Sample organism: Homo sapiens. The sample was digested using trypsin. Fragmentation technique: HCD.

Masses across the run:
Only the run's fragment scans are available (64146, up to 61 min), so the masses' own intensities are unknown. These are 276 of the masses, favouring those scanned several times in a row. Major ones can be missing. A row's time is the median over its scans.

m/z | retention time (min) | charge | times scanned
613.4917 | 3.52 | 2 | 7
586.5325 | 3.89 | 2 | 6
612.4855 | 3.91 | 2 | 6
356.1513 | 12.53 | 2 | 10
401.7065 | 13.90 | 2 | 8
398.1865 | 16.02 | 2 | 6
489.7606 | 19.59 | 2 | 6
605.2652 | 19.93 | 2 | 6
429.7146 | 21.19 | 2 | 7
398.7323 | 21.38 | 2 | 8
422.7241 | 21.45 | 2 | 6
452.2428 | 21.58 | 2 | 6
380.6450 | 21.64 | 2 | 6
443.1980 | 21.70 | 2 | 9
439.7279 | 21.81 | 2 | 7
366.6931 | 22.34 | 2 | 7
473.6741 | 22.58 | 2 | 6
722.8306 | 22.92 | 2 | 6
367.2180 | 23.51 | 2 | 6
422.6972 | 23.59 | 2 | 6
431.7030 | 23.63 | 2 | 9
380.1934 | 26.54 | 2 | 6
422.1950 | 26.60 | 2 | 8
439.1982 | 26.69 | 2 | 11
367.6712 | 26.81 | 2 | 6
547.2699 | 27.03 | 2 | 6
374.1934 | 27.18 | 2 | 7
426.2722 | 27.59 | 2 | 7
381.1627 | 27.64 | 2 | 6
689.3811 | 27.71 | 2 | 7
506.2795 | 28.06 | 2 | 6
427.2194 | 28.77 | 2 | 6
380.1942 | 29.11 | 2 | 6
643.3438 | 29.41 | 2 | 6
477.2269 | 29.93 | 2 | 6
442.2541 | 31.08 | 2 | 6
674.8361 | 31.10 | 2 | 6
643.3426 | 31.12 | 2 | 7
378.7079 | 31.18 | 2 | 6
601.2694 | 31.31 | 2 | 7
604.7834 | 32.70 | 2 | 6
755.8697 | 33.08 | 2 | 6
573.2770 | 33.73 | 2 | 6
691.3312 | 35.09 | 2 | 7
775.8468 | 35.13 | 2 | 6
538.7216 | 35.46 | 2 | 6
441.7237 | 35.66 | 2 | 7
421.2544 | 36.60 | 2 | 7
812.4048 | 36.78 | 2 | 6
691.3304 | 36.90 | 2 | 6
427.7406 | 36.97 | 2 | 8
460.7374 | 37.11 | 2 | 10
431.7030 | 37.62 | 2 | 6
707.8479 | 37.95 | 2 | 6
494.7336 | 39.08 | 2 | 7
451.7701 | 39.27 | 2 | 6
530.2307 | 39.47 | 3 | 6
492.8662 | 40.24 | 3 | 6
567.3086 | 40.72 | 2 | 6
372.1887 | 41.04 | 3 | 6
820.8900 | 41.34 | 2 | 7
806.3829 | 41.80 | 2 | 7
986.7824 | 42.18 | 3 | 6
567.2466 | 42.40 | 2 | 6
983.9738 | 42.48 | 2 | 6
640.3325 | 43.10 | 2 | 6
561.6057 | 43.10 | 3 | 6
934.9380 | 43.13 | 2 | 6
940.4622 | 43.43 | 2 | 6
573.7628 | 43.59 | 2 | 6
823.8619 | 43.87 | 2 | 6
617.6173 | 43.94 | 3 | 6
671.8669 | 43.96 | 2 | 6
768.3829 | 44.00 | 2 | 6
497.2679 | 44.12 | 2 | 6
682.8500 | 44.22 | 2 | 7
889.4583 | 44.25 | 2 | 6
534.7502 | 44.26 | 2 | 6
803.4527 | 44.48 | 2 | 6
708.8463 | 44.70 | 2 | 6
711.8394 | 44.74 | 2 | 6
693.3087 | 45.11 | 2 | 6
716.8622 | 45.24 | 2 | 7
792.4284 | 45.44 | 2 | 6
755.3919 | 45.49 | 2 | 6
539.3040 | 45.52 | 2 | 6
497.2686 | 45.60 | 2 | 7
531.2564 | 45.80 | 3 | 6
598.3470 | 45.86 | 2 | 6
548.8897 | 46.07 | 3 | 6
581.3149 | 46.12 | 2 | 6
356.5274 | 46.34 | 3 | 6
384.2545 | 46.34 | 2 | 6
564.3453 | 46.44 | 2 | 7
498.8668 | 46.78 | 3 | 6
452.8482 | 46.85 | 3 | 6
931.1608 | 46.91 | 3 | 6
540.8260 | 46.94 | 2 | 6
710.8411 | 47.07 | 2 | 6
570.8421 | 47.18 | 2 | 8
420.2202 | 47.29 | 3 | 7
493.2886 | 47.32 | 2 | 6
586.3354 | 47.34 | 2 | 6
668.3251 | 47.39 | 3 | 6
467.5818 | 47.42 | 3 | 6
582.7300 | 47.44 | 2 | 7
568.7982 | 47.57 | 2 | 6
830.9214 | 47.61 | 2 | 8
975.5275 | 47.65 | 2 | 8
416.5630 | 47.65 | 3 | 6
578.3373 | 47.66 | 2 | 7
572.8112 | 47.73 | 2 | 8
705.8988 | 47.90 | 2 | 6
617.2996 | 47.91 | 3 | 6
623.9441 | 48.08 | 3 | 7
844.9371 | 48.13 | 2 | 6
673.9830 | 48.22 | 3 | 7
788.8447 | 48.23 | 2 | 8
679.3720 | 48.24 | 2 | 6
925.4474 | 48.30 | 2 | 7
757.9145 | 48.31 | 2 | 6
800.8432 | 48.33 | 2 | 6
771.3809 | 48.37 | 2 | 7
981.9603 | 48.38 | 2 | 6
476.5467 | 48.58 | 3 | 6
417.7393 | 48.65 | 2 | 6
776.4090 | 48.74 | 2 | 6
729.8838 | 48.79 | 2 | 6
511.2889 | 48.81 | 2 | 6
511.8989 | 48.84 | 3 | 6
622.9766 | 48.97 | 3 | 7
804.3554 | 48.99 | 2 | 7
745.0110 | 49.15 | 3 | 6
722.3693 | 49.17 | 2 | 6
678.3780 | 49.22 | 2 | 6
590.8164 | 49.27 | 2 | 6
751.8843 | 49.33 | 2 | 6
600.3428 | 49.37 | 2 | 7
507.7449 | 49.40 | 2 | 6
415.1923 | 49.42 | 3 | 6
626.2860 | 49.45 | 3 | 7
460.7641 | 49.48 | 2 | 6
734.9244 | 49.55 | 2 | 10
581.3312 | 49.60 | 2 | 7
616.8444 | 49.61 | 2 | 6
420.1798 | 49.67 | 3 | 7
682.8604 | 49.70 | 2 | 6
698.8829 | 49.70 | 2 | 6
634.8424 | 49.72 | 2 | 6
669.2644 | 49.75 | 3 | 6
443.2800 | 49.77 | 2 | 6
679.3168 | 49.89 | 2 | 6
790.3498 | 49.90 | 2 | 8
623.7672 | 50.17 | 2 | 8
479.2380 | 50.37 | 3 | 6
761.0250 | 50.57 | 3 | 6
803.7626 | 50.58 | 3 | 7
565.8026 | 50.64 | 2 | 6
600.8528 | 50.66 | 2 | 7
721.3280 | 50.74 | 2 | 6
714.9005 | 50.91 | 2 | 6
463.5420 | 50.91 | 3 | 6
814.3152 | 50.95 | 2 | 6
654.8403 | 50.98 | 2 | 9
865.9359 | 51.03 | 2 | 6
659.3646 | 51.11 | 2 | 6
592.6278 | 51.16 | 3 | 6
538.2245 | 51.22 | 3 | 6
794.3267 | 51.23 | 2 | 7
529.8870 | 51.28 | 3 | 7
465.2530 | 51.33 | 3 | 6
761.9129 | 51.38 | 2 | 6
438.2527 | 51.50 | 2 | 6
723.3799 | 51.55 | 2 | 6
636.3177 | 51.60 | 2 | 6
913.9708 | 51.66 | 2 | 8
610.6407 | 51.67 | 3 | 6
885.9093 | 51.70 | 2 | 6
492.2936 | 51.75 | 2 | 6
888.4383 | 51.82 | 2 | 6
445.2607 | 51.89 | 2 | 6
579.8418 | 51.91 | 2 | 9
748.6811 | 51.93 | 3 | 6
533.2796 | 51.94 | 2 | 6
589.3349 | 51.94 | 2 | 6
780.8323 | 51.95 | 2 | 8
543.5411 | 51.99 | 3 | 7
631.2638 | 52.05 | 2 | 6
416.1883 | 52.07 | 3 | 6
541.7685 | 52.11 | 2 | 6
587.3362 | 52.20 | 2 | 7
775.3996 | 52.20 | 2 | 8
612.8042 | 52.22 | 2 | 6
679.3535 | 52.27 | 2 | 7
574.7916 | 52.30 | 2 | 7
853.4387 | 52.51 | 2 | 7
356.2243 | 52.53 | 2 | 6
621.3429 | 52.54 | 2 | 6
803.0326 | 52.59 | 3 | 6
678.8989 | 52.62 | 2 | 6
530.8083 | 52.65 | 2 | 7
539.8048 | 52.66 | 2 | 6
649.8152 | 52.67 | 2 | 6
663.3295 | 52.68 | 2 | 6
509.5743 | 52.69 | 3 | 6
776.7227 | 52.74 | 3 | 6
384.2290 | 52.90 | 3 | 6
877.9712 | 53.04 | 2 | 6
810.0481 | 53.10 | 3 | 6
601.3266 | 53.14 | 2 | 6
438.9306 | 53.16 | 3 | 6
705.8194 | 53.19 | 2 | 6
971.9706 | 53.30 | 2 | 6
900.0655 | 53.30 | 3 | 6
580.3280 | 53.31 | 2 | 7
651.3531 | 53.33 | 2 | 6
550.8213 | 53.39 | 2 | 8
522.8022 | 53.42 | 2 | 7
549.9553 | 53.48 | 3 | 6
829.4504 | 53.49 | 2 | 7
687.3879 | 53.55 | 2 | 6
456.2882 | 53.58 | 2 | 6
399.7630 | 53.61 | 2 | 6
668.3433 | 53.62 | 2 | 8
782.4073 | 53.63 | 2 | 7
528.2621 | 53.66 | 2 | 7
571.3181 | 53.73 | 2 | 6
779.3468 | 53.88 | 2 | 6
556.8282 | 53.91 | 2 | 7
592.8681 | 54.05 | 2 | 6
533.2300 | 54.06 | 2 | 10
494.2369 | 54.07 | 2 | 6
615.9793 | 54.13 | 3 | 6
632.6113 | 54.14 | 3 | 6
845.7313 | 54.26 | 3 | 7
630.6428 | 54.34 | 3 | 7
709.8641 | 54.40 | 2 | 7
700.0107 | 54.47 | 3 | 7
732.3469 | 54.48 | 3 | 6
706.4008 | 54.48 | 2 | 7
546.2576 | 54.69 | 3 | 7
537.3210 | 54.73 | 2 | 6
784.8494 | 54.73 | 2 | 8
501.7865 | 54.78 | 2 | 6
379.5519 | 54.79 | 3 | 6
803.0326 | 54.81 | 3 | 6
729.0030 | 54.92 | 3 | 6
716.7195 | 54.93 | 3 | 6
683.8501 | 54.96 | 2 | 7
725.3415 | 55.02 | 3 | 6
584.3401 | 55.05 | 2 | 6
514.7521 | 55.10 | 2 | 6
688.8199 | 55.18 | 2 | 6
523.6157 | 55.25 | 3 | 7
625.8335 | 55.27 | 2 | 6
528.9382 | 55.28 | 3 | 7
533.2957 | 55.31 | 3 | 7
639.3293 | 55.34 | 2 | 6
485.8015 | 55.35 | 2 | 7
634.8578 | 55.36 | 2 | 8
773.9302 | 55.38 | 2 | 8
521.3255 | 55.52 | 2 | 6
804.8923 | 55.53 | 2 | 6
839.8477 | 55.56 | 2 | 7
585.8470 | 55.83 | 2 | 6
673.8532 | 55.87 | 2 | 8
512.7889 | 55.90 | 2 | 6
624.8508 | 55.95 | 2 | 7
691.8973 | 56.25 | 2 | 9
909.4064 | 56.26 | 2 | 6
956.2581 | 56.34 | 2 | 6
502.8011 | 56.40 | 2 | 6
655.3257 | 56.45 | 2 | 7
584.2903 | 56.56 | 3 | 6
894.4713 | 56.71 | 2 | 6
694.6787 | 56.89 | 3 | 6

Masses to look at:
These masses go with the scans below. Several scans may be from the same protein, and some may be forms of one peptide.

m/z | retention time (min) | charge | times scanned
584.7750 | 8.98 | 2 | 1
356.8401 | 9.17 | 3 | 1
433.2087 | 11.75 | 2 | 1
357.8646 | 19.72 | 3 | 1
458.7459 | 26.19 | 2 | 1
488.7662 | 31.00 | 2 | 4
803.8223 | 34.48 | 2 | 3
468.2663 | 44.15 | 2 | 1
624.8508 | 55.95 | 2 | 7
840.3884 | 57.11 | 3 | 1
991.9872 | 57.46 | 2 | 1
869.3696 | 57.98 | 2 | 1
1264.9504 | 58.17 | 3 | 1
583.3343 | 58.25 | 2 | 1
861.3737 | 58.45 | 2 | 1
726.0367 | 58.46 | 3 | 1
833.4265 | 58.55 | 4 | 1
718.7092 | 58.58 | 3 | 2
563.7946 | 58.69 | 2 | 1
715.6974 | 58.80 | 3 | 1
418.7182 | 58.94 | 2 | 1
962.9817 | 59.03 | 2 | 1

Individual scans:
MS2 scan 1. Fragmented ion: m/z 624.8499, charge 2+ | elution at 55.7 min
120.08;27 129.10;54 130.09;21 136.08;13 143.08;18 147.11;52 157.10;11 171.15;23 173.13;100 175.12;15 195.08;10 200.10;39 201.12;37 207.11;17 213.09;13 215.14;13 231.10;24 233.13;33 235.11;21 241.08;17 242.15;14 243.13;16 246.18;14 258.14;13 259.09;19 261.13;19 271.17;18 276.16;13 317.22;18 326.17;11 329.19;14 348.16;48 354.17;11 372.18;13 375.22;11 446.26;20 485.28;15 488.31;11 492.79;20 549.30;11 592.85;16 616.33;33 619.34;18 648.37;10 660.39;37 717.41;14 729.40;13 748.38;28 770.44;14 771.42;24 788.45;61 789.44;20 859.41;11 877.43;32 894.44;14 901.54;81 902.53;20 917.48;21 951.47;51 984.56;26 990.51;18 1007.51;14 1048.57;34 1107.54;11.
Peak identities:
y1 +K: 147.11
y2 +V: 246.18
y3 +A: 317.22
y4 +E: 446.26
y6 +TL: 660.39
y7 +Q: 788.45
y8 +I: 901.54
y9 +M[+15.9949]: 1048.57
b2 +SL: 201.12
b3 +M[+15.9949]: 348.16
y1-18: 129.10
y1-17: 130.09
y7-18: 770.44
y7-17: 771.42
a2: 173.13
parent-64(2+): 592.85
TL internal: 215.14
LM[+15.9949]-28 internal: 233.13
IQ internal: 242.15
LE internal: 243.13
LM[+15.9949] internal: 261.13
Candidates, best first: {"SLM[+15.9949]IQTLEAVK": "very high, 99%"}
Protein: Small ribosomal subunit protein uS7m (MRPS7, Q9Y2R9)
Likely also present: AYVSTLMGVPGR (2+, m/z 625.83): y1 175.12, b2 235.11, y3 329.19, y5 485.28, y6 616.33, y9 917.48

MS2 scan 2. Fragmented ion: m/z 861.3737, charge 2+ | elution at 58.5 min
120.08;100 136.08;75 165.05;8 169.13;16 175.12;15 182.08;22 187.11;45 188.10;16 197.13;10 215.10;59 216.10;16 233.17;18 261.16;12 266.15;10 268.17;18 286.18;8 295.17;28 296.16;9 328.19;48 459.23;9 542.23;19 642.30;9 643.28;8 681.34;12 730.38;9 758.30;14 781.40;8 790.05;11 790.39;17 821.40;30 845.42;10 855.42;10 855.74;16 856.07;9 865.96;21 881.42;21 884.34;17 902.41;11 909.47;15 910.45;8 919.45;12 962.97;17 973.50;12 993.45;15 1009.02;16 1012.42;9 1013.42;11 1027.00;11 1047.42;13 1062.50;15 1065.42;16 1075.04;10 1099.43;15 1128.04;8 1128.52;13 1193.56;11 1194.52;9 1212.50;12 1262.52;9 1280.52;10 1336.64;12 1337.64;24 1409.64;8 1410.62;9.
Peak identities:
y1 +Y: 182.08
y2 +L: 295.17
b2 +NT: 216.10
b6: 642.30
b12: 1280.52
b10-18: 1012.42
b11-18: 1099.43
b12-18: 1262.52
a2: 188.10
TPP internal: 296.16
PPTMD internal: 542.23
PPTMDT internal: 643.28
imm. F: 120.08
imm. Y: 136.08
b10-18 iso1: 1013.42
Candidates, best first: {"NTPPTMDTDGSYFLY": "high, 85%", "other": "very low, 15%"}

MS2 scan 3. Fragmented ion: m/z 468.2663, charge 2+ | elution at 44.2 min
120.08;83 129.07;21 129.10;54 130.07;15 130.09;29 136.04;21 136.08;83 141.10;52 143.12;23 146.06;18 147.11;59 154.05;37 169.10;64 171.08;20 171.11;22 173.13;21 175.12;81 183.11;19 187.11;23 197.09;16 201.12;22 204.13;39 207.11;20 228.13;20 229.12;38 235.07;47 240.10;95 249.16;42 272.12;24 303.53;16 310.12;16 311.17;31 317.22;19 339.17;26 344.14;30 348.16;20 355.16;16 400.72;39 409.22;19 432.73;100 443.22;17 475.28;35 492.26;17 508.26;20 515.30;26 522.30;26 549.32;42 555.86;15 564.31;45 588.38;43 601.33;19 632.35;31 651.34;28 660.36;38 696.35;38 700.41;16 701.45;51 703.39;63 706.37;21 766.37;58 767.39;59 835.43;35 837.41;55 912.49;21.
Peak identities:
y1 +K: 147.11
y2 +G: 204.13
y3 +I: 317.22
y5 +SA: 475.28
y6 +L: 588.38
y7 +L: 701.45
b2 +SM[+15.9949]: 235.07
b3 +L: 348.16
y1-18: 129.10
y1-17: 130.09
y2-17: 187.11
b2-64: 171.08
Candidates, best first: {"SM[+15.9949]LLSAIGK": "very high, 99%"}
Protein: ATP-binding cassette sub-family F member 2 (ABCF2, Q9UG63)

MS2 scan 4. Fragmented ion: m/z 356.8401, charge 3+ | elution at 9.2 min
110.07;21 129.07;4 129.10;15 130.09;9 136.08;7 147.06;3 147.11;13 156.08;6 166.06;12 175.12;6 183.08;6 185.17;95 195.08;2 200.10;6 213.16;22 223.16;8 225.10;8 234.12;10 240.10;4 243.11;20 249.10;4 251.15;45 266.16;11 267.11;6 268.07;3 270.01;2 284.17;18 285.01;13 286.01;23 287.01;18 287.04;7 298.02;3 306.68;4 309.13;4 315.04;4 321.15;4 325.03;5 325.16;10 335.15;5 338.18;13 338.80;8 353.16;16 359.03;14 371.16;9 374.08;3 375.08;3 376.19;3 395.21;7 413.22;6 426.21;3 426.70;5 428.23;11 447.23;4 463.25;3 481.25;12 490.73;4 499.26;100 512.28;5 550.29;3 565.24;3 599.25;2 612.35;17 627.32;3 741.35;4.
Peak identities:
y1 +K: 147.11
y2 +H: 284.17
y3 +E: 413.22
y4 +V: 512.28
y6 +NN[+0.9840]: 741.35
b2 +AQ: 200.10
y1-18: 129.10
y1-17: 130.09
y2-18: 266.16
y3-18: 395.21
y7-18(2+): 426.21
y7-17(2+): 426.70
y8-17(2+): 490.73
b2-17: 183.08
imm. H: 110.07
Candidates, best first: {"AQQNN[+0.9840]VEHK": "moderate, 65%", "AQQN[+0.9840]NVEHK": "very low, 30%"}
Protein: Small ribosomal subunit protein eS7 (RPS7, P62081)

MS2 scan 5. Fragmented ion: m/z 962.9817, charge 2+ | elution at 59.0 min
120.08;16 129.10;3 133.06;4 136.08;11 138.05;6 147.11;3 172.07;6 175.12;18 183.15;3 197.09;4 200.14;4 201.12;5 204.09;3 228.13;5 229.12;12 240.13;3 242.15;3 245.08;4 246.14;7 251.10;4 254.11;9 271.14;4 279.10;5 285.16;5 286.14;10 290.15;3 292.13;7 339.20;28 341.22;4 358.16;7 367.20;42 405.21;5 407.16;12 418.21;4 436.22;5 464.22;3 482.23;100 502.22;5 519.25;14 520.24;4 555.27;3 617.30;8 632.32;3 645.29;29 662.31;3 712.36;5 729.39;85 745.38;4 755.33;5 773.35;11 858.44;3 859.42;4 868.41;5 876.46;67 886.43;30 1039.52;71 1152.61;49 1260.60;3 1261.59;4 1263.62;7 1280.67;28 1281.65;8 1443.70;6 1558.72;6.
Peak identities: -
Candidates, best first: no peptide assigned

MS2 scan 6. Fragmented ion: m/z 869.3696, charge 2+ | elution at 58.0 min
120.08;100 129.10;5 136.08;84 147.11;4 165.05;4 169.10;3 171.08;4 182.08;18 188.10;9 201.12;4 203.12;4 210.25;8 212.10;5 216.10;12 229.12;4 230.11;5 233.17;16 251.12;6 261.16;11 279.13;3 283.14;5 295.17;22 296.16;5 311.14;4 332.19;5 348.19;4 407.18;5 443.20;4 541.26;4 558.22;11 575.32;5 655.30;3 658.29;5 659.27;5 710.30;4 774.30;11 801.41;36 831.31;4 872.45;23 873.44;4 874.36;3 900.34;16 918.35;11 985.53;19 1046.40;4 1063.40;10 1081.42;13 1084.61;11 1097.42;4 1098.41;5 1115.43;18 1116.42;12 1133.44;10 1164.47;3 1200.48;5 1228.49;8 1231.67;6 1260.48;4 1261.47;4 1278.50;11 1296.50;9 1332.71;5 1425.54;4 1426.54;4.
Compared with scan 2, this peptide measures about 15.99 Da heavier. The peaks in common include that scan's b2, y1 and y2. Shifted by that mass: scan 2's b6 to 658.29, b12 to 1296.50.
Peak identities:
y1 +Y: 182.08
y2 +L: 295.17
b2 +NT: 216.10
b6: 658.29
b8 +DT: 874.36
b10 +DG: 1046.40
b11 +S: 1133.44
b12 +Y: 1296.50
b11-18: 1115.43
b11-17: 1116.42
b12-18: 1278.50
b13-18: 1425.54
b13-17: 1426.54
a2: 188.10
FL-28 internal: 233.17
FL internal: 261.16
YF-28 internal: 283.14
YF internal: 311.14
PPTM[+15.9949] internal: 443.20
PPTM[+15.9949]D internal: 558.22
PPTM[+15.9949]DT internal: 659.27
imm. F: 120.08
imm. Y: 136.08
Candidates, best first: {"NTPPTM[+15.9949]DTDGSYFLY": "high, 85%", "NTP[+15.9949]PTMDTDGSYFLY": "very low, 10%"}

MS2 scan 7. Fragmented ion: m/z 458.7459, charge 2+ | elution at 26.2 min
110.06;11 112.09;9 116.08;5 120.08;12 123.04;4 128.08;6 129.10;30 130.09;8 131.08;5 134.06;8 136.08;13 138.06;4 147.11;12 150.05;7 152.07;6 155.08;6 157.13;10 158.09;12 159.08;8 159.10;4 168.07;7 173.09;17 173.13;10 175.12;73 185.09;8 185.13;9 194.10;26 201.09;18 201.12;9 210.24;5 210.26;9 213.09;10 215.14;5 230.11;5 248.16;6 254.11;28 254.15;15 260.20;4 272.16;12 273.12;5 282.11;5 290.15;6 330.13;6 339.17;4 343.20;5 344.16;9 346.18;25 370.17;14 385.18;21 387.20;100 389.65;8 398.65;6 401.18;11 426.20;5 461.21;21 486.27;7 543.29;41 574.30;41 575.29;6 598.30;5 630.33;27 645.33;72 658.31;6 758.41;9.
Peak identities:
y1 +R: 175.12
y3 +NG: 346.18
y4 +D: 461.21
y5 +I: 574.30
y6 +A: 645.33
y7 +I: 758.41
b2 +AS: 159.08
b3 +I: 272.16
b4 +A: 343.20
y1-17: 158.09
b3-18: 254.15
a2: 131.08
imm. R-17: 112.09
Candidates, best first: {"ASIAIDNGR": "very high, 99%"}
Protein: Zinc finger CCHC-type and RNA-binding motif-containing protein 1 (ZCRB1, Q8TBF4)

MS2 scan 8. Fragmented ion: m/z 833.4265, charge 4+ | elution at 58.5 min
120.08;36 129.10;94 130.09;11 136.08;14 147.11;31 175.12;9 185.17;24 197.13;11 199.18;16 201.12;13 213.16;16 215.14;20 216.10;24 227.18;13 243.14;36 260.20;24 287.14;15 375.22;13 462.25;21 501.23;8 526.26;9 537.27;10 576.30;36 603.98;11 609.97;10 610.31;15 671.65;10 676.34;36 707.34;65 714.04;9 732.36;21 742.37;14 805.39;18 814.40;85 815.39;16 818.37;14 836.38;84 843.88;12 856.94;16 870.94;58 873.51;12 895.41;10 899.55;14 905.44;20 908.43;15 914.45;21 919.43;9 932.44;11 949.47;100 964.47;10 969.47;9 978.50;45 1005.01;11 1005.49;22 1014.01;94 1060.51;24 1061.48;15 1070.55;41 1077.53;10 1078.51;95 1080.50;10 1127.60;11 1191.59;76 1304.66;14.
Peak identities:
y1 +K: 147.11
y2 +L: 260.20
y3 +D: 375.22
y4 +S: 462.25
y5 +N: 576.30
y6 +M: 707.34
y7 +E: 836.38
y8 +L: 949.47
y9 +E: 1078.51
y10 +L: 1191.59
y11 +L: 1304.66
b2 +IV: 213.16
b13(2+): 742.37
b15(2+) +SG: 814.40
b16(2+) +I: 870.94
b17(2+) +S: 914.45
b17(3+): 609.97
b18(2+) +Q: 978.50
b19(2+) +A: 1014.01
b19(3+): 676.34
b20(2+) +L: 1070.55
b20(3+): 714.04
y1-18: 129.10
y1-17: 130.09
y7-18: 818.37
y8-17: 932.44
y9-18: 1060.51
y9-17: 1061.48
b15-18(2+): 805.39
b17-18(2+): 905.44
b18-18(2+): 969.47
b19-18(2+): 1005.01
b19-17(2+): 1005.49
a2: 185.17
LL-28 internal: 199.18
IS internal: 201.12
LE-28 internal: 215.14
SQ internal: 216.10
LL internal: 227.18
LE internal: 243.14
SQA internal: 287.14
PNGEK internal: 526.26
imm. F: 120.08
b17(3+) iso1: 610.31
Candidates, best first: {"IVKPNGEKPDEFESGISQALLELEMNSDLK": "very high, 99%"}
Protein: Small ribosomal subunit protein eS7 (RPS7, P62081)

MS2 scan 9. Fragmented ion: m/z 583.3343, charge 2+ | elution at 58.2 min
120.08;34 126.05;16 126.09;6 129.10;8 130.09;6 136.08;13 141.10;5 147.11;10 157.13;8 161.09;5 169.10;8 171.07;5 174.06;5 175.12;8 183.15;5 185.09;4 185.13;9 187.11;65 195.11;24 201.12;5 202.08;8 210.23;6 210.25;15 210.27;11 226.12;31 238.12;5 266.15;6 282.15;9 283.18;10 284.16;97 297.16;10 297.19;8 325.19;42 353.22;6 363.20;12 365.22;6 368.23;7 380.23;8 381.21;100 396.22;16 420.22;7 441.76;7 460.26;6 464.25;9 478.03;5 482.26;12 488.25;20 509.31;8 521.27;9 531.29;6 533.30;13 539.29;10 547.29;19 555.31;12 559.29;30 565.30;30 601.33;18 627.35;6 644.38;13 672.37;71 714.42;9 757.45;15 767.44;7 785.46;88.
Peak identities:
y2 +PA: 187.11
y3 +P: 284.16
y4 +P: 381.21
b2 +AP: 169.10
b3 +Q: 297.16
b4 +V: 396.22
b5 +Y: 559.29
b6 +I: 672.37
b7 +L: 785.46
y3-18: 266.15
y4-18: 363.20
b7-18: 767.44
a2: 141.10
a4: 368.23
a5: 531.29
a6: 644.38
PP internal: 195.11
PQ internal: 226.12
PQV internal: 325.19
PQVY internal: 488.25
PQVYI internal: 601.33
PQVYIL internal: 714.42
imm. Y: 136.08
Candidates, best first: {"APQVYILPPPA": "very high, 99%"}

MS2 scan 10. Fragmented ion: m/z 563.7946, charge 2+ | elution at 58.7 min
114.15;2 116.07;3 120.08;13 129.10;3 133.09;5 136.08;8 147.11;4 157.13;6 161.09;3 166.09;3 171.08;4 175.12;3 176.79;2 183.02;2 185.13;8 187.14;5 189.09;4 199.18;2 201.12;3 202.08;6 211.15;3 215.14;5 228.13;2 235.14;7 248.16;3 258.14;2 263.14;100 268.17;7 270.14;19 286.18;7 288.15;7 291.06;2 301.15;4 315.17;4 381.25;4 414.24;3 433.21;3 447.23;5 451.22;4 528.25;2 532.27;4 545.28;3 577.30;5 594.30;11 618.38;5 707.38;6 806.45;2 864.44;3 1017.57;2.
Peak identities:
y1 +F: 166.09
y2 +P: 263.14
y5 +SNL: 577.30
b2 +ST: 189.09
b3 +V: 288.15
b4 +Y: 451.22
b8: 864.44
b2-18: 171.08
b3-18: 270.14
b4-18: 433.21
b5-18: 532.27
a2: 161.09
TV internal: 201.12
SN internal: 202.08
LP internal: 211.15
NL internal: 228.13
VSN internal: 301.15
SNL internal: 315.17
imm. F: 120.08
imm. Y: 136.08
Candidates, best first: {"STVYVSNLPF": "very high, 99%"}
Protein: Zinc finger CCHC-type and RNA-binding motif-containing protein 1 (ZCRB1, Q8TBF4)

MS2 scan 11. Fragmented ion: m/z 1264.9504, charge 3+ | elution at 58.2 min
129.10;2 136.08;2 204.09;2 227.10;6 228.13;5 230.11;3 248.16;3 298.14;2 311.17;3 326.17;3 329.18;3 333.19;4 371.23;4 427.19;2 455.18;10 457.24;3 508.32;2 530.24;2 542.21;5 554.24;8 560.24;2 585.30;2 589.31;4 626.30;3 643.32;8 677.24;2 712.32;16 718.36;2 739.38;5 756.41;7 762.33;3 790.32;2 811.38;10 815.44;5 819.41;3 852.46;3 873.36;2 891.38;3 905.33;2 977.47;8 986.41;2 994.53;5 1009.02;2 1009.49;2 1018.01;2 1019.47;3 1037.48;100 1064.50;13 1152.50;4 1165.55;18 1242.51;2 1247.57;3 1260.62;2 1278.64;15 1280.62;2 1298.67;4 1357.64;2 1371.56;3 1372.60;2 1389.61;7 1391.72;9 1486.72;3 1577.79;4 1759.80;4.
Peak identities:
y2 +WK: 333.19
y5 +ANA: 589.31
y6 +E: 718.36
y7 +T: 819.41
y9 +GT: 977.47
y10 +S: 1064.50
y11 +T: 1165.55
y12 +L: 1278.64
y13 +L: 1391.72
y14 +W: 1577.79
b10(2+): 560.24
b17: 1759.80
y1-18: 129.10
y12-18: 1260.62
y18-17(2+): 1009.02
INT-18 internal: 311.17
INT internal: 329.18
INTQ internal: 457.24
NTQW internal: 530.24
imm. Y: 136.08
Candidates, best first: {"HSATTWSGQYVGGAEARINTQWLLTSGTTEANAWK": "high, 90%"}
Protein: Streptavidin (P22629, Streptomyces avidinii), a common contaminant

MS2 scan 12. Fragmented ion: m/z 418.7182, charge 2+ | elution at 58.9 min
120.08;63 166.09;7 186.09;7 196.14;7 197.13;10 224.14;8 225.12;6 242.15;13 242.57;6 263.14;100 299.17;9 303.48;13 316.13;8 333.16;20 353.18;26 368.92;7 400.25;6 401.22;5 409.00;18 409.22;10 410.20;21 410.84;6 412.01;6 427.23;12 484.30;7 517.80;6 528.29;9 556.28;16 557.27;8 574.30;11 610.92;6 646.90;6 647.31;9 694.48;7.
Peak identities:
y1 +F: 166.09
y2 +P: 263.14
y3 +F: 410.20
b2 +QL: 242.15
b4 +QG: 427.23
b5 +F: 574.30
b2-18: 224.14
b2-17: 225.12
b3-17: 353.18
b4-18: 409.22
b5-18: 556.28
b5-17: 557.27
QG internal: 186.09
QGF internal: 333.16
imm. F: 120.08
Candidates, best first: {"QLQGFPF": "high, 95%"}
Protein: U2 small nuclear ribonucleoprotein B'' (SNRPB2, P08579)

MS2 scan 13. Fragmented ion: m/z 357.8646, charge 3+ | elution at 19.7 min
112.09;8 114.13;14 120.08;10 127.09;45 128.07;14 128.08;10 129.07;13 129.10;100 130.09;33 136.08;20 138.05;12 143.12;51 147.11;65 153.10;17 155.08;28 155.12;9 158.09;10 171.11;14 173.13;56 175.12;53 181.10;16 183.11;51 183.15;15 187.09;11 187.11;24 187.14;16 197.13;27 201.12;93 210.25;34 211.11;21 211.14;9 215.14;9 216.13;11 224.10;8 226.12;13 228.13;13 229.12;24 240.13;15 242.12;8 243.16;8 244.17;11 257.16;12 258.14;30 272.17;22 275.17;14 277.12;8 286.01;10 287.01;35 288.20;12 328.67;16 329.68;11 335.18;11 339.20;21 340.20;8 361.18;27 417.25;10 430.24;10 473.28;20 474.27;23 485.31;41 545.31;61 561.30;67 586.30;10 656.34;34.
Peak identities: -
Candidates, best first: none found

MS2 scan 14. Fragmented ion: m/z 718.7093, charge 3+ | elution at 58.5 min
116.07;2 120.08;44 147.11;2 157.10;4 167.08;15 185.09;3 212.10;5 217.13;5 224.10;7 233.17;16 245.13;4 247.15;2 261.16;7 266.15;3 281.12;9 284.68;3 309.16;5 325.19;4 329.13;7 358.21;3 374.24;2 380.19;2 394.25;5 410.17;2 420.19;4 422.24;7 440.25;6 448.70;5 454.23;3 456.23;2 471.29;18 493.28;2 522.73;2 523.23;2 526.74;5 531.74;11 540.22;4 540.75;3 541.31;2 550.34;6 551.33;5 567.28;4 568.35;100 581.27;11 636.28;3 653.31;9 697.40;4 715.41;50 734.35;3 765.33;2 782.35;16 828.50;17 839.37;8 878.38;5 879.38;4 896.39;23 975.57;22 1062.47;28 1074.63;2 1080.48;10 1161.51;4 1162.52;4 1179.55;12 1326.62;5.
Peak identities:
y1 +K: 147.11
y3 +NI: 374.24
y4 +P: 471.29
y5 +P: 568.35
y5(2+): 284.68
y6 +F: 715.41
y6(2+): 358.21
y7 +I: 828.50
y8 +F: 975.57
y9 +V: 1074.63
b3 +C[+57.0215]PA: 329.13
b5 +PN: 540.22
b6 +L: 653.31
b7 +E: 782.35
b8 +G: 839.37
b9 +G: 896.39
b11 +PS: 1080.48
b12 +V: 1179.55
b13 +F: 1326.62
b6-17: 636.28
b7-17: 765.33
b9-18: 878.38
b9-17: 879.38
b11-18: 1062.47
b12-17: 1162.52
PS-28 internal: 157.10
PS-18 internal: 167.08
PS internal: 185.09
PN internal: 212.10
FP-28 internal: 217.13
FI-28 internal: 233.17
FP internal: 245.13
VF internal: 247.15
FI internal: 261.16
PAP internal: 266.15
PPN internal: 309.16
PNL internal: 325.19
PAPN internal: 380.19
PPNI internal: 422.24
FPPN internal: 456.23
PAPNL internal: 493.28
imm. F: 120.08
Candidates, best first: {"C[+57.0215]PAPNLEGGPSVFIFPPNIK": "very high, 98%"}

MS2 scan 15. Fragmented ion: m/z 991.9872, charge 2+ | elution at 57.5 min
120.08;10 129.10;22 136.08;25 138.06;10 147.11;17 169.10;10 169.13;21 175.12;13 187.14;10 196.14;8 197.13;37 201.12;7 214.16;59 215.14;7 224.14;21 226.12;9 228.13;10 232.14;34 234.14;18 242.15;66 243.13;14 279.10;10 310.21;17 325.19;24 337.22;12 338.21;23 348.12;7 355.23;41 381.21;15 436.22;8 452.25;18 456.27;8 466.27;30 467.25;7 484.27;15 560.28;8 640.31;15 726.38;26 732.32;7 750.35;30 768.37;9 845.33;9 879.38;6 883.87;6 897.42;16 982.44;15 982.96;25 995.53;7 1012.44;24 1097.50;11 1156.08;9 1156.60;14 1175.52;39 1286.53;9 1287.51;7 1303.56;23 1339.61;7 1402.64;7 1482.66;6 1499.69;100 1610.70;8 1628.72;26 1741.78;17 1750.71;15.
Peak identities:
y1 +K: 147.11
y2 +S: 234.14
y3 +F: 381.21
y4 +A: 452.25
y6 +GM: 640.31
y7 +Q: 768.37
y8 +E: 897.42
y9 +D: 1012.44
y10 +Y: 1175.52
y11 +Q: 1303.56
y12 +V: 1402.64
y13 +P: 1499.69
y13(2+): 750.35
y14 +E: 1628.72
y15 +I: 1741.78
b2 +QL: 242.15
b3 +I: 355.23
b4 +E: 484.27
y1-18: 129.10
y11-17: 1286.53
y13-17: 1482.66
y14-18: 1610.70
b2-18: 224.14
b3-18: 337.22
b3-17: 338.21
b4-18: 466.27
b4-17: 467.25
a2: 214.16
parent-18(2+): 982.96
PV-28 internal: 169.13
PV internal: 197.13
IE-28 internal: 215.14
VQ internal: 228.13
IE internal: 243.13
YD internal: 279.10
PVQ internal: 325.19
PVQYDE internal: 732.32
imm. F: 120.08
imm. Y: 136.08
Candidates, best first: {"QLIEPVQYDEQGMAFSK": "very high, 99%"}
Protein: Small ribosomal subunit protein uS9m (MRPS9, P82933)

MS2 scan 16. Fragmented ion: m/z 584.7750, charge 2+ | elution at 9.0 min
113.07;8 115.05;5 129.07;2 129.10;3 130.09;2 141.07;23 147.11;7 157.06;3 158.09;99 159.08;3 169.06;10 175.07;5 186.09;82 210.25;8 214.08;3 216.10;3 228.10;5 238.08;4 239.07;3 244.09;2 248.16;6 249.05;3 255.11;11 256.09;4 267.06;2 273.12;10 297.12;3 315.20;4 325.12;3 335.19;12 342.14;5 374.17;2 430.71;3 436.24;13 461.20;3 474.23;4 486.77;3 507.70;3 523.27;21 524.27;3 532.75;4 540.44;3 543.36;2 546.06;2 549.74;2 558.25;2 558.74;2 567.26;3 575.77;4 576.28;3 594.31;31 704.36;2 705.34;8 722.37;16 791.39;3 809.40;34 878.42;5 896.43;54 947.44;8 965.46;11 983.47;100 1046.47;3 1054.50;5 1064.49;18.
Peak identities:
y1 +K: 147.11
y2 +T: 248.16
y3 +S: 335.19
y4 +T: 436.24
y5 +S: 523.27
y6 +A: 594.31
y7 +Q: 722.37
y8 +S: 809.40
y9 +S: 896.43
y10 +S: 983.47
y11 +A: 1054.50
b2 +NA: 186.09
b3 +S: 273.12
y1-18: 129.10
y1-17: 130.09
y7-18: 704.36
y7-17: 705.34
y8-18: 791.39
y9-18: 878.42
y10-18: 965.46
b2-17: 169.06
b3-18: 255.11
b3-17: 256.09
b4-18: 342.14
a2: 158.09
parent-18(2+): 575.77
AS-18 internal: 141.07
SS-18 internal: 157.06
AS internal: 159.08
SS internal: 175.07
SQ internal: 216.10
SSQA internal: 374.17
Candidates, best first: {"NASSSQASTSTK": "very high, 99%"}
Protein: Melanoma-associated antigen B2 (MAGEB2, O15479)

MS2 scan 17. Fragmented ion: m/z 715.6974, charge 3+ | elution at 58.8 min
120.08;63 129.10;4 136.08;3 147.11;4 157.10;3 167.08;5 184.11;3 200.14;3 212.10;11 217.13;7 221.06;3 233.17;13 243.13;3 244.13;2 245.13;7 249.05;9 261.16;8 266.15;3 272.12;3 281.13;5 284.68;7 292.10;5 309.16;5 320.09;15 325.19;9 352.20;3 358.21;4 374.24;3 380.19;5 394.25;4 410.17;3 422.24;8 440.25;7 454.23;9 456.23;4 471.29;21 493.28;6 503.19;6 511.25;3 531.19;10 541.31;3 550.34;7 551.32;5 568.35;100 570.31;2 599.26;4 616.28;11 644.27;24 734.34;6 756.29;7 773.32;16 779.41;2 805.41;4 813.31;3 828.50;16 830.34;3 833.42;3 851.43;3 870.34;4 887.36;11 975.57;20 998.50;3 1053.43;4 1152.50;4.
Against scan 14, the neutral mass is about 9.04 Da lighter. Shared peaks include that scan's y1, y3, y4, y5, y5(2+), y6(2+), y7 and y8. Moved by the same mass: scan 14's b3 to 320.09, b5 to 531.19, b6 to 644.27, b7 to 773.32, b8 to 830.34.
Peak identities:
y1 +K: 147.11
y3 +NI: 374.24
y4 +P: 471.29
y5 +P: 568.35
y5(2+): 284.68
y6(2+) +F: 358.21
y7 +I: 828.50
y8 +F: 975.57
b2 +C[+47.9847]P: 249.05
b3 +A: 320.09
b5 +PN: 531.19
b6 +L: 644.27
b7 +E: 773.32
b8 +G: 830.34
b9 +G: 887.36
y1-18: 129.10
y5-17: 551.32
b7-17: 756.29
b8-17: 813.31
b9-17: 870.34
b11-18: 1053.43
b12-18: 1152.50
a2: 221.06
a3: 292.10
a6: 616.28
PN-28 internal: 184.11
PN internal: 212.10
FP-28 internal: 217.13
FI-28 internal: 233.17
LE internal: 243.13
FP internal: 245.13
FI internal: 261.16
PAP internal: 266.15
PPN internal: 309.16
PNL internal: 325.19
PAPN internal: 380.19
PPNI internal: 422.24
PNLE internal: 454.23
FPPN internal: 456.23
PAPNL internal: 493.28
PNLEG internal: 511.25
imm. F: 120.08
Candidates, best first: {"C[+47.9847]PAPNLEGGPSVFIFPPNIK": "high, 85%", "other": "very low, 15%"}

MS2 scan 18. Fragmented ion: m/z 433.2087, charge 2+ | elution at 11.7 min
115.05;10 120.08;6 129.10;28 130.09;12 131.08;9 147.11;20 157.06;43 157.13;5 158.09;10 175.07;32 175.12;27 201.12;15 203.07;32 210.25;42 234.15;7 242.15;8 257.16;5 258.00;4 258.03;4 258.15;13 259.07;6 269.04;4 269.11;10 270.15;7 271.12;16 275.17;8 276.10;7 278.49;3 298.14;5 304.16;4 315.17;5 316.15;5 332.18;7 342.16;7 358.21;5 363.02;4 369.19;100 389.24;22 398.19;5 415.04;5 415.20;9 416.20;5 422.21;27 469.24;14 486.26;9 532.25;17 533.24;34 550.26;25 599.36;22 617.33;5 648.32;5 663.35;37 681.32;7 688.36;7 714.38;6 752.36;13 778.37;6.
Peak identities:
y1 +K: 147.11
y2 +Q: 275.17
y3 +M[+15.9949]: 422.21
y4 +Q: 550.26
y5 +L: 663.35
y5(2+): 332.18
y6 +D: 778.37
b2 +SD: 203.07
b3 +L: 316.15
y1-18: 129.10
y1-17: 130.09
y2-18: 257.16
y2-17: 258.15
y4-64: 486.26
y4-18: 532.25
y4-17: 533.24
y6-64: 714.38
b3-18: 298.14
a2: 175.07
Candidates, best first: {"SDLQM[+15.9949]QK": "very high, 99%"}
Protein: Probable rRNA-processing protein EBP2 (EBNA1BP2, Q99848)

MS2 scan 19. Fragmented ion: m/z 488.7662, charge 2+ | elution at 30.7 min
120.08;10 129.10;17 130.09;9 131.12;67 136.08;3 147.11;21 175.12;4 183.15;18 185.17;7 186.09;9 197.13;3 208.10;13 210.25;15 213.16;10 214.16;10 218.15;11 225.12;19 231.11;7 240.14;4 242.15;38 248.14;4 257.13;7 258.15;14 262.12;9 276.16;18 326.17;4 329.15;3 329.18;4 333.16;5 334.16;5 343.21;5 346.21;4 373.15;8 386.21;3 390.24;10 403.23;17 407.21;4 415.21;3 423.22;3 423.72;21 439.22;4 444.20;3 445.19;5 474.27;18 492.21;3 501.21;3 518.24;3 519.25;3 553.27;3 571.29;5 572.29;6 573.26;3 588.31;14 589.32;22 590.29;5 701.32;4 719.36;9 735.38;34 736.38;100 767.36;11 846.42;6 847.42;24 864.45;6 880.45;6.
Peak identities:
y1 +K: 147.11
y2 +E: 276.16
y4 +EN: 519.25
y5 +A: 590.29
y7 +EK: 847.42
b2 +KE: 258.15
b7(2+): 415.21
y1-18: 129.10
y1-17: 130.09
y5-17: 573.26
b2-18: 240.14
Candidates, best first: {"KEKAENEK picked at isotope +1": "high, 85%", "other": "very low, 15%"}
Protein: Nucleoprotein TPR (TPR, P12270)

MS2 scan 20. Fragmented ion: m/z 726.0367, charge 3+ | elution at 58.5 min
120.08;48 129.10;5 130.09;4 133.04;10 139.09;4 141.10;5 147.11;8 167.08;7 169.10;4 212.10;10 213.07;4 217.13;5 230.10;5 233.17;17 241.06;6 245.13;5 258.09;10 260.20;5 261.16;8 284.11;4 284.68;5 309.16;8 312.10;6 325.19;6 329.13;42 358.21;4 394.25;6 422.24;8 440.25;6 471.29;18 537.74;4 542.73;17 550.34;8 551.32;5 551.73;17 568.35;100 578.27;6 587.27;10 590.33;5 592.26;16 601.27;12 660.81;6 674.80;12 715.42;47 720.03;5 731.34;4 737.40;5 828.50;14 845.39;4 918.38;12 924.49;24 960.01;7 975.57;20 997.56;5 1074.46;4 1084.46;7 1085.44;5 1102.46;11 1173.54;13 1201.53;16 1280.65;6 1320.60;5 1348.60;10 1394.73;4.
Relative to scan 14, this peptide measures about 21.98 Da heavier. The peaks in common include that scan's y1, y4, y5, y5(2+), y6, y6(2+), y7 and y8. Shifted by that mass: that scan's b9 to 918.38, b11 to 1102.46, b12 to 1201.53, b13 to 1348.60.
Peak identities:
y1 +K: 147.11
y2 +I: 260.20
y4 +PN: 471.29
y5 +P: 568.35
y5(2+): 284.68
y6 +F: 715.42
y6(2+): 358.21
y7 +I: 828.50
y8 +F: 975.57
y17(2+): 924.49
y18(2+) +A: 960.01
b2 +C[+57.0215]P: 258.09
b3 +A: 329.13
b9: 918.38
b11 +PS: 1102.46
b12 +V: 1201.53
b13 +F: 1348.60
y1-18: 129.10
y1-17: 130.09
y5-17: 551.32
b11-18: 1084.46
b11-17: 1085.44
a1: 133.04
a2: 230.10
a12: 1173.54
a13: 1320.60
parent-18(3+): 720.03
PA-28 internal: 141.10
PA internal: 169.10
PN internal: 212.10
FP-28 internal: 217.13
FI-28 internal: 233.17
FP internal: 245.13
FI internal: 261.16
PPN internal: 309.16
PNL internal: 325.19
PPNI internal: 422.24
imm. F: 120.08
Candidates, best first: {"C[+57.0215]PAPNLEGGPSVFIFPPNIK with a sodium ion in place of a proton (+21.982 Da); the site is not settled": "high, 90%"}

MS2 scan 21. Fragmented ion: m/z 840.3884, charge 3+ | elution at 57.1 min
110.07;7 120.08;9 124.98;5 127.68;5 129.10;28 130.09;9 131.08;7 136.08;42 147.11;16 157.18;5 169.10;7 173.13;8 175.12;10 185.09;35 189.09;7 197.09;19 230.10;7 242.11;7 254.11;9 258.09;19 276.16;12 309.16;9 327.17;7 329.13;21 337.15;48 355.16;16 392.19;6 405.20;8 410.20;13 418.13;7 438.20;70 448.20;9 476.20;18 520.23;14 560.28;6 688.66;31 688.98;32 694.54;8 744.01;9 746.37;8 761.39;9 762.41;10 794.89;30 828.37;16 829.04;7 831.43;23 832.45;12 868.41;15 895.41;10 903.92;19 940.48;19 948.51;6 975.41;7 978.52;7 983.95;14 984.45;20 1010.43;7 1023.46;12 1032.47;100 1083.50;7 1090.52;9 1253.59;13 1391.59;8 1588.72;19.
Peak identities:
y1 +K: 147.11
y2 +E: 276.16
y3 +E: 405.20
y4 +D: 520.23
y6 +LK: 761.39
y7 +A: 832.45
y9 +EE: 1090.52
y10 +Y: 1253.59
y13 +PTH: 1588.72
y13(2+): 794.89
y14(2+) +F: 868.41
y15(2+) +A: 903.92
y16(2+) +C[+57.0215]: 983.95
y17(2+) +P: 1032.47
b2 +VN[-17.0265]: 197.09
b3 +G: 254.11
b4 +T: 355.16
y1-18: 129.10
y1-17: 130.09
y15-17(2+): 895.41
y17-18(2+): 1023.46
b4-18: 337.15
b5-18: 438.20
b10-18: 1010.43
a2: 169.10
a4: 327.17
PC[+57.0215]-28 internal: 230.10
PC[+57.0215] internal: 258.09
PC[+57.0215]A internal: 329.13
PC[+57.0215]AF internal: 476.20
imm. H: 110.07
imm. F: 120.08
imm. Y: 136.08
y16(2+) iso1: 984.45
Candidates, best first: {"VN[-17.0265]GTTPC[+57.0215]AFPTHYEEALKDEEK": "moderate, 75%", "other": "very low, 25%"}
Protein: Melanoma-associated antigen B2 (MAGEB2, O15479), if the peptide is right

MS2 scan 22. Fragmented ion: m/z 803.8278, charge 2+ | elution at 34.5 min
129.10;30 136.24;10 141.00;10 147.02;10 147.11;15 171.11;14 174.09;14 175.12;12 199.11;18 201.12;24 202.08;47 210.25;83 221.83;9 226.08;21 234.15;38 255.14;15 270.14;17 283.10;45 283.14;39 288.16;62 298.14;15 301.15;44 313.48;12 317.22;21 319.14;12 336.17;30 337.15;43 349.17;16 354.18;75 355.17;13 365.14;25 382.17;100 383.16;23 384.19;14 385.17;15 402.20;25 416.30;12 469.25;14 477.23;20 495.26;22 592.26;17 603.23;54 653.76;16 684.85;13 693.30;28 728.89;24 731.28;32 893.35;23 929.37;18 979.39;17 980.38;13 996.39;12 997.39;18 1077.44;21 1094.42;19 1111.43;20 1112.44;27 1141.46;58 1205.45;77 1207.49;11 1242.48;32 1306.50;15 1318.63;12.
Peak identities:
y1 +K: 147.11
y5: 731.28
y9: 1205.45
y9(2+): 603.23
y10 +T: 1306.50
y10(2+): 653.76
b2 +NS: 202.08
b3 +V: 301.15
b4 +T: 402.20
y1-18: 129.10
b3-18: 283.14
b4-18: 384.19
b4-17: 385.17
a2: 174.09
SVT internal: 288.16
Candidates, best first: {"NSVTPDMMEEM[+31.9898]YK": "very low, 25%", "NSVTPDM[+31.9898]MEEMYK": "very low, 5%", "NSVTPDMM[+31.9898]EEMYK": "very low, 5%", "other": "moderate, 65%"}
Protein: Large ribosomal subunit protein uL18 (RPL5, P46777), if the peptide is right

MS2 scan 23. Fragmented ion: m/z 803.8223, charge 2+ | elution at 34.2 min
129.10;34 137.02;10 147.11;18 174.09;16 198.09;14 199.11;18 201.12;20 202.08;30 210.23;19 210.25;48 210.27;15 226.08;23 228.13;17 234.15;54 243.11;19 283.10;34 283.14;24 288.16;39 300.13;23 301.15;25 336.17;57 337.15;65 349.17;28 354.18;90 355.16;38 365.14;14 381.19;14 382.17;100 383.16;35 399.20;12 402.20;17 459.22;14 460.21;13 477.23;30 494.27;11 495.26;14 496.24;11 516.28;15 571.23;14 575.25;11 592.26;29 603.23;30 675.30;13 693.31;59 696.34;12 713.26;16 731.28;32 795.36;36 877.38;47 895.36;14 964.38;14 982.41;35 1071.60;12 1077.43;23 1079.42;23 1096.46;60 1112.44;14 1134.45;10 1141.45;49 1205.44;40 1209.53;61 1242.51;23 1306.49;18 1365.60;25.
Peak identities:
y1 +K: 147.11
y5: 731.28
y9: 1205.44
y9(2+): 603.23
y10 +T: 1306.49
b2 +NS: 202.08
b3 +V: 301.15
b4 +T: 402.20
b10: 1134.45
y1-18: 129.10
b3-18: 283.14
a2: 174.09
Candidates, best first: {"NSVTPDMMEEM[+31.9898]YK": "very low, 30%", "NSVTPDM[+31.9898]MEEMYK": "very low, 5%", "NSVTPDMM[+31.9898]EEMYK": "very low, 5%", "other": "low, 60%"}
Protein: Large ribosomal subunit protein uL18 (RPL5, P46777), if the peptide is right

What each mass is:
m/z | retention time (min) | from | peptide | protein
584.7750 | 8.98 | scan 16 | NASSSQASTSTK | MAGEB2
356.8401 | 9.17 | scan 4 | AQQNN[+0.9840]VEHK (site uncertain) | RPS7
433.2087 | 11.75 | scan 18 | SDLQM[+15.9949]QK | EBNA1BP2
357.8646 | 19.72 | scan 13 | unassigned | -
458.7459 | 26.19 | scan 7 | ASIAIDNGR | ZCRB1
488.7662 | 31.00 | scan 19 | KEKAENEK picked at isotope +1 | TPR
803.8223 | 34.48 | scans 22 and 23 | NSVTPDMMEEM[+31.9898]YK (only a guess) | RPL5, if the peptide is right
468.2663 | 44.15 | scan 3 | SM[+15.9949]LLSAIGK | ABCF2
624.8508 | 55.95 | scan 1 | SLM[+15.9949]IQTLEAVK | MRPS7
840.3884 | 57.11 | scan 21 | VN[-17.0265]GTTPC[+57.0215]AFPTHYEEALKDEEK (uncertain) | MAGEB2, if the peptide is right
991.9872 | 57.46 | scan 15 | QLIEPVQYDEQGMAFSK | MRPS9
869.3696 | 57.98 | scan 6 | NTPPTM[+15.9949]DTDGSYFLY (site uncertain) | -
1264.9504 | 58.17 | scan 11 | HSATTWSGQYVGGAEARINTQWLLTSGTTEANAWK | Streptavidin (P22629) of Streptomyces avidinii, a contaminant
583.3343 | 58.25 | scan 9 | APQVYILPPPA | -
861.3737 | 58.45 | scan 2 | NTPPTMDTDGSYFLY | -
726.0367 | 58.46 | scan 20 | C[+57.0215]PAPNLEGGPSVFIFPPNIK and a sodium ion in place of a proton (+21.982 Da), position not fixed by the fragments | -
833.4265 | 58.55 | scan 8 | IVKPNGEKPDEFESGISQALLELEMNSDLK | RPS7
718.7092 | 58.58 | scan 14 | C[+57.0215]PAPNLEGGPSVFIFPPNIK | -
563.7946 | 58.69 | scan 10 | STVYVSNLPF | ZCRB1
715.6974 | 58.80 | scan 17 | C[+47.9847]PAPNLEGGPSVFIFPPNIK | -
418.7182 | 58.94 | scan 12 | QLQGFPF | SNRPB2
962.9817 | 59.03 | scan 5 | unassigned | -

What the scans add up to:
- Scans 4 and 8: 2 peptides of Small ribosomal subunit protein eS7 (RPS7, P62081). These scans cover residues 8-37 and 161-169 of its 194 residues.
- Scans 7 and 10: 2 peptides of Zinc finger CCHC-type and RNA-binding motif-containing protein 1 (ZCRB1, Q8TBF4). These scans cover residues 10-19 and 83-91 of its 217 residues.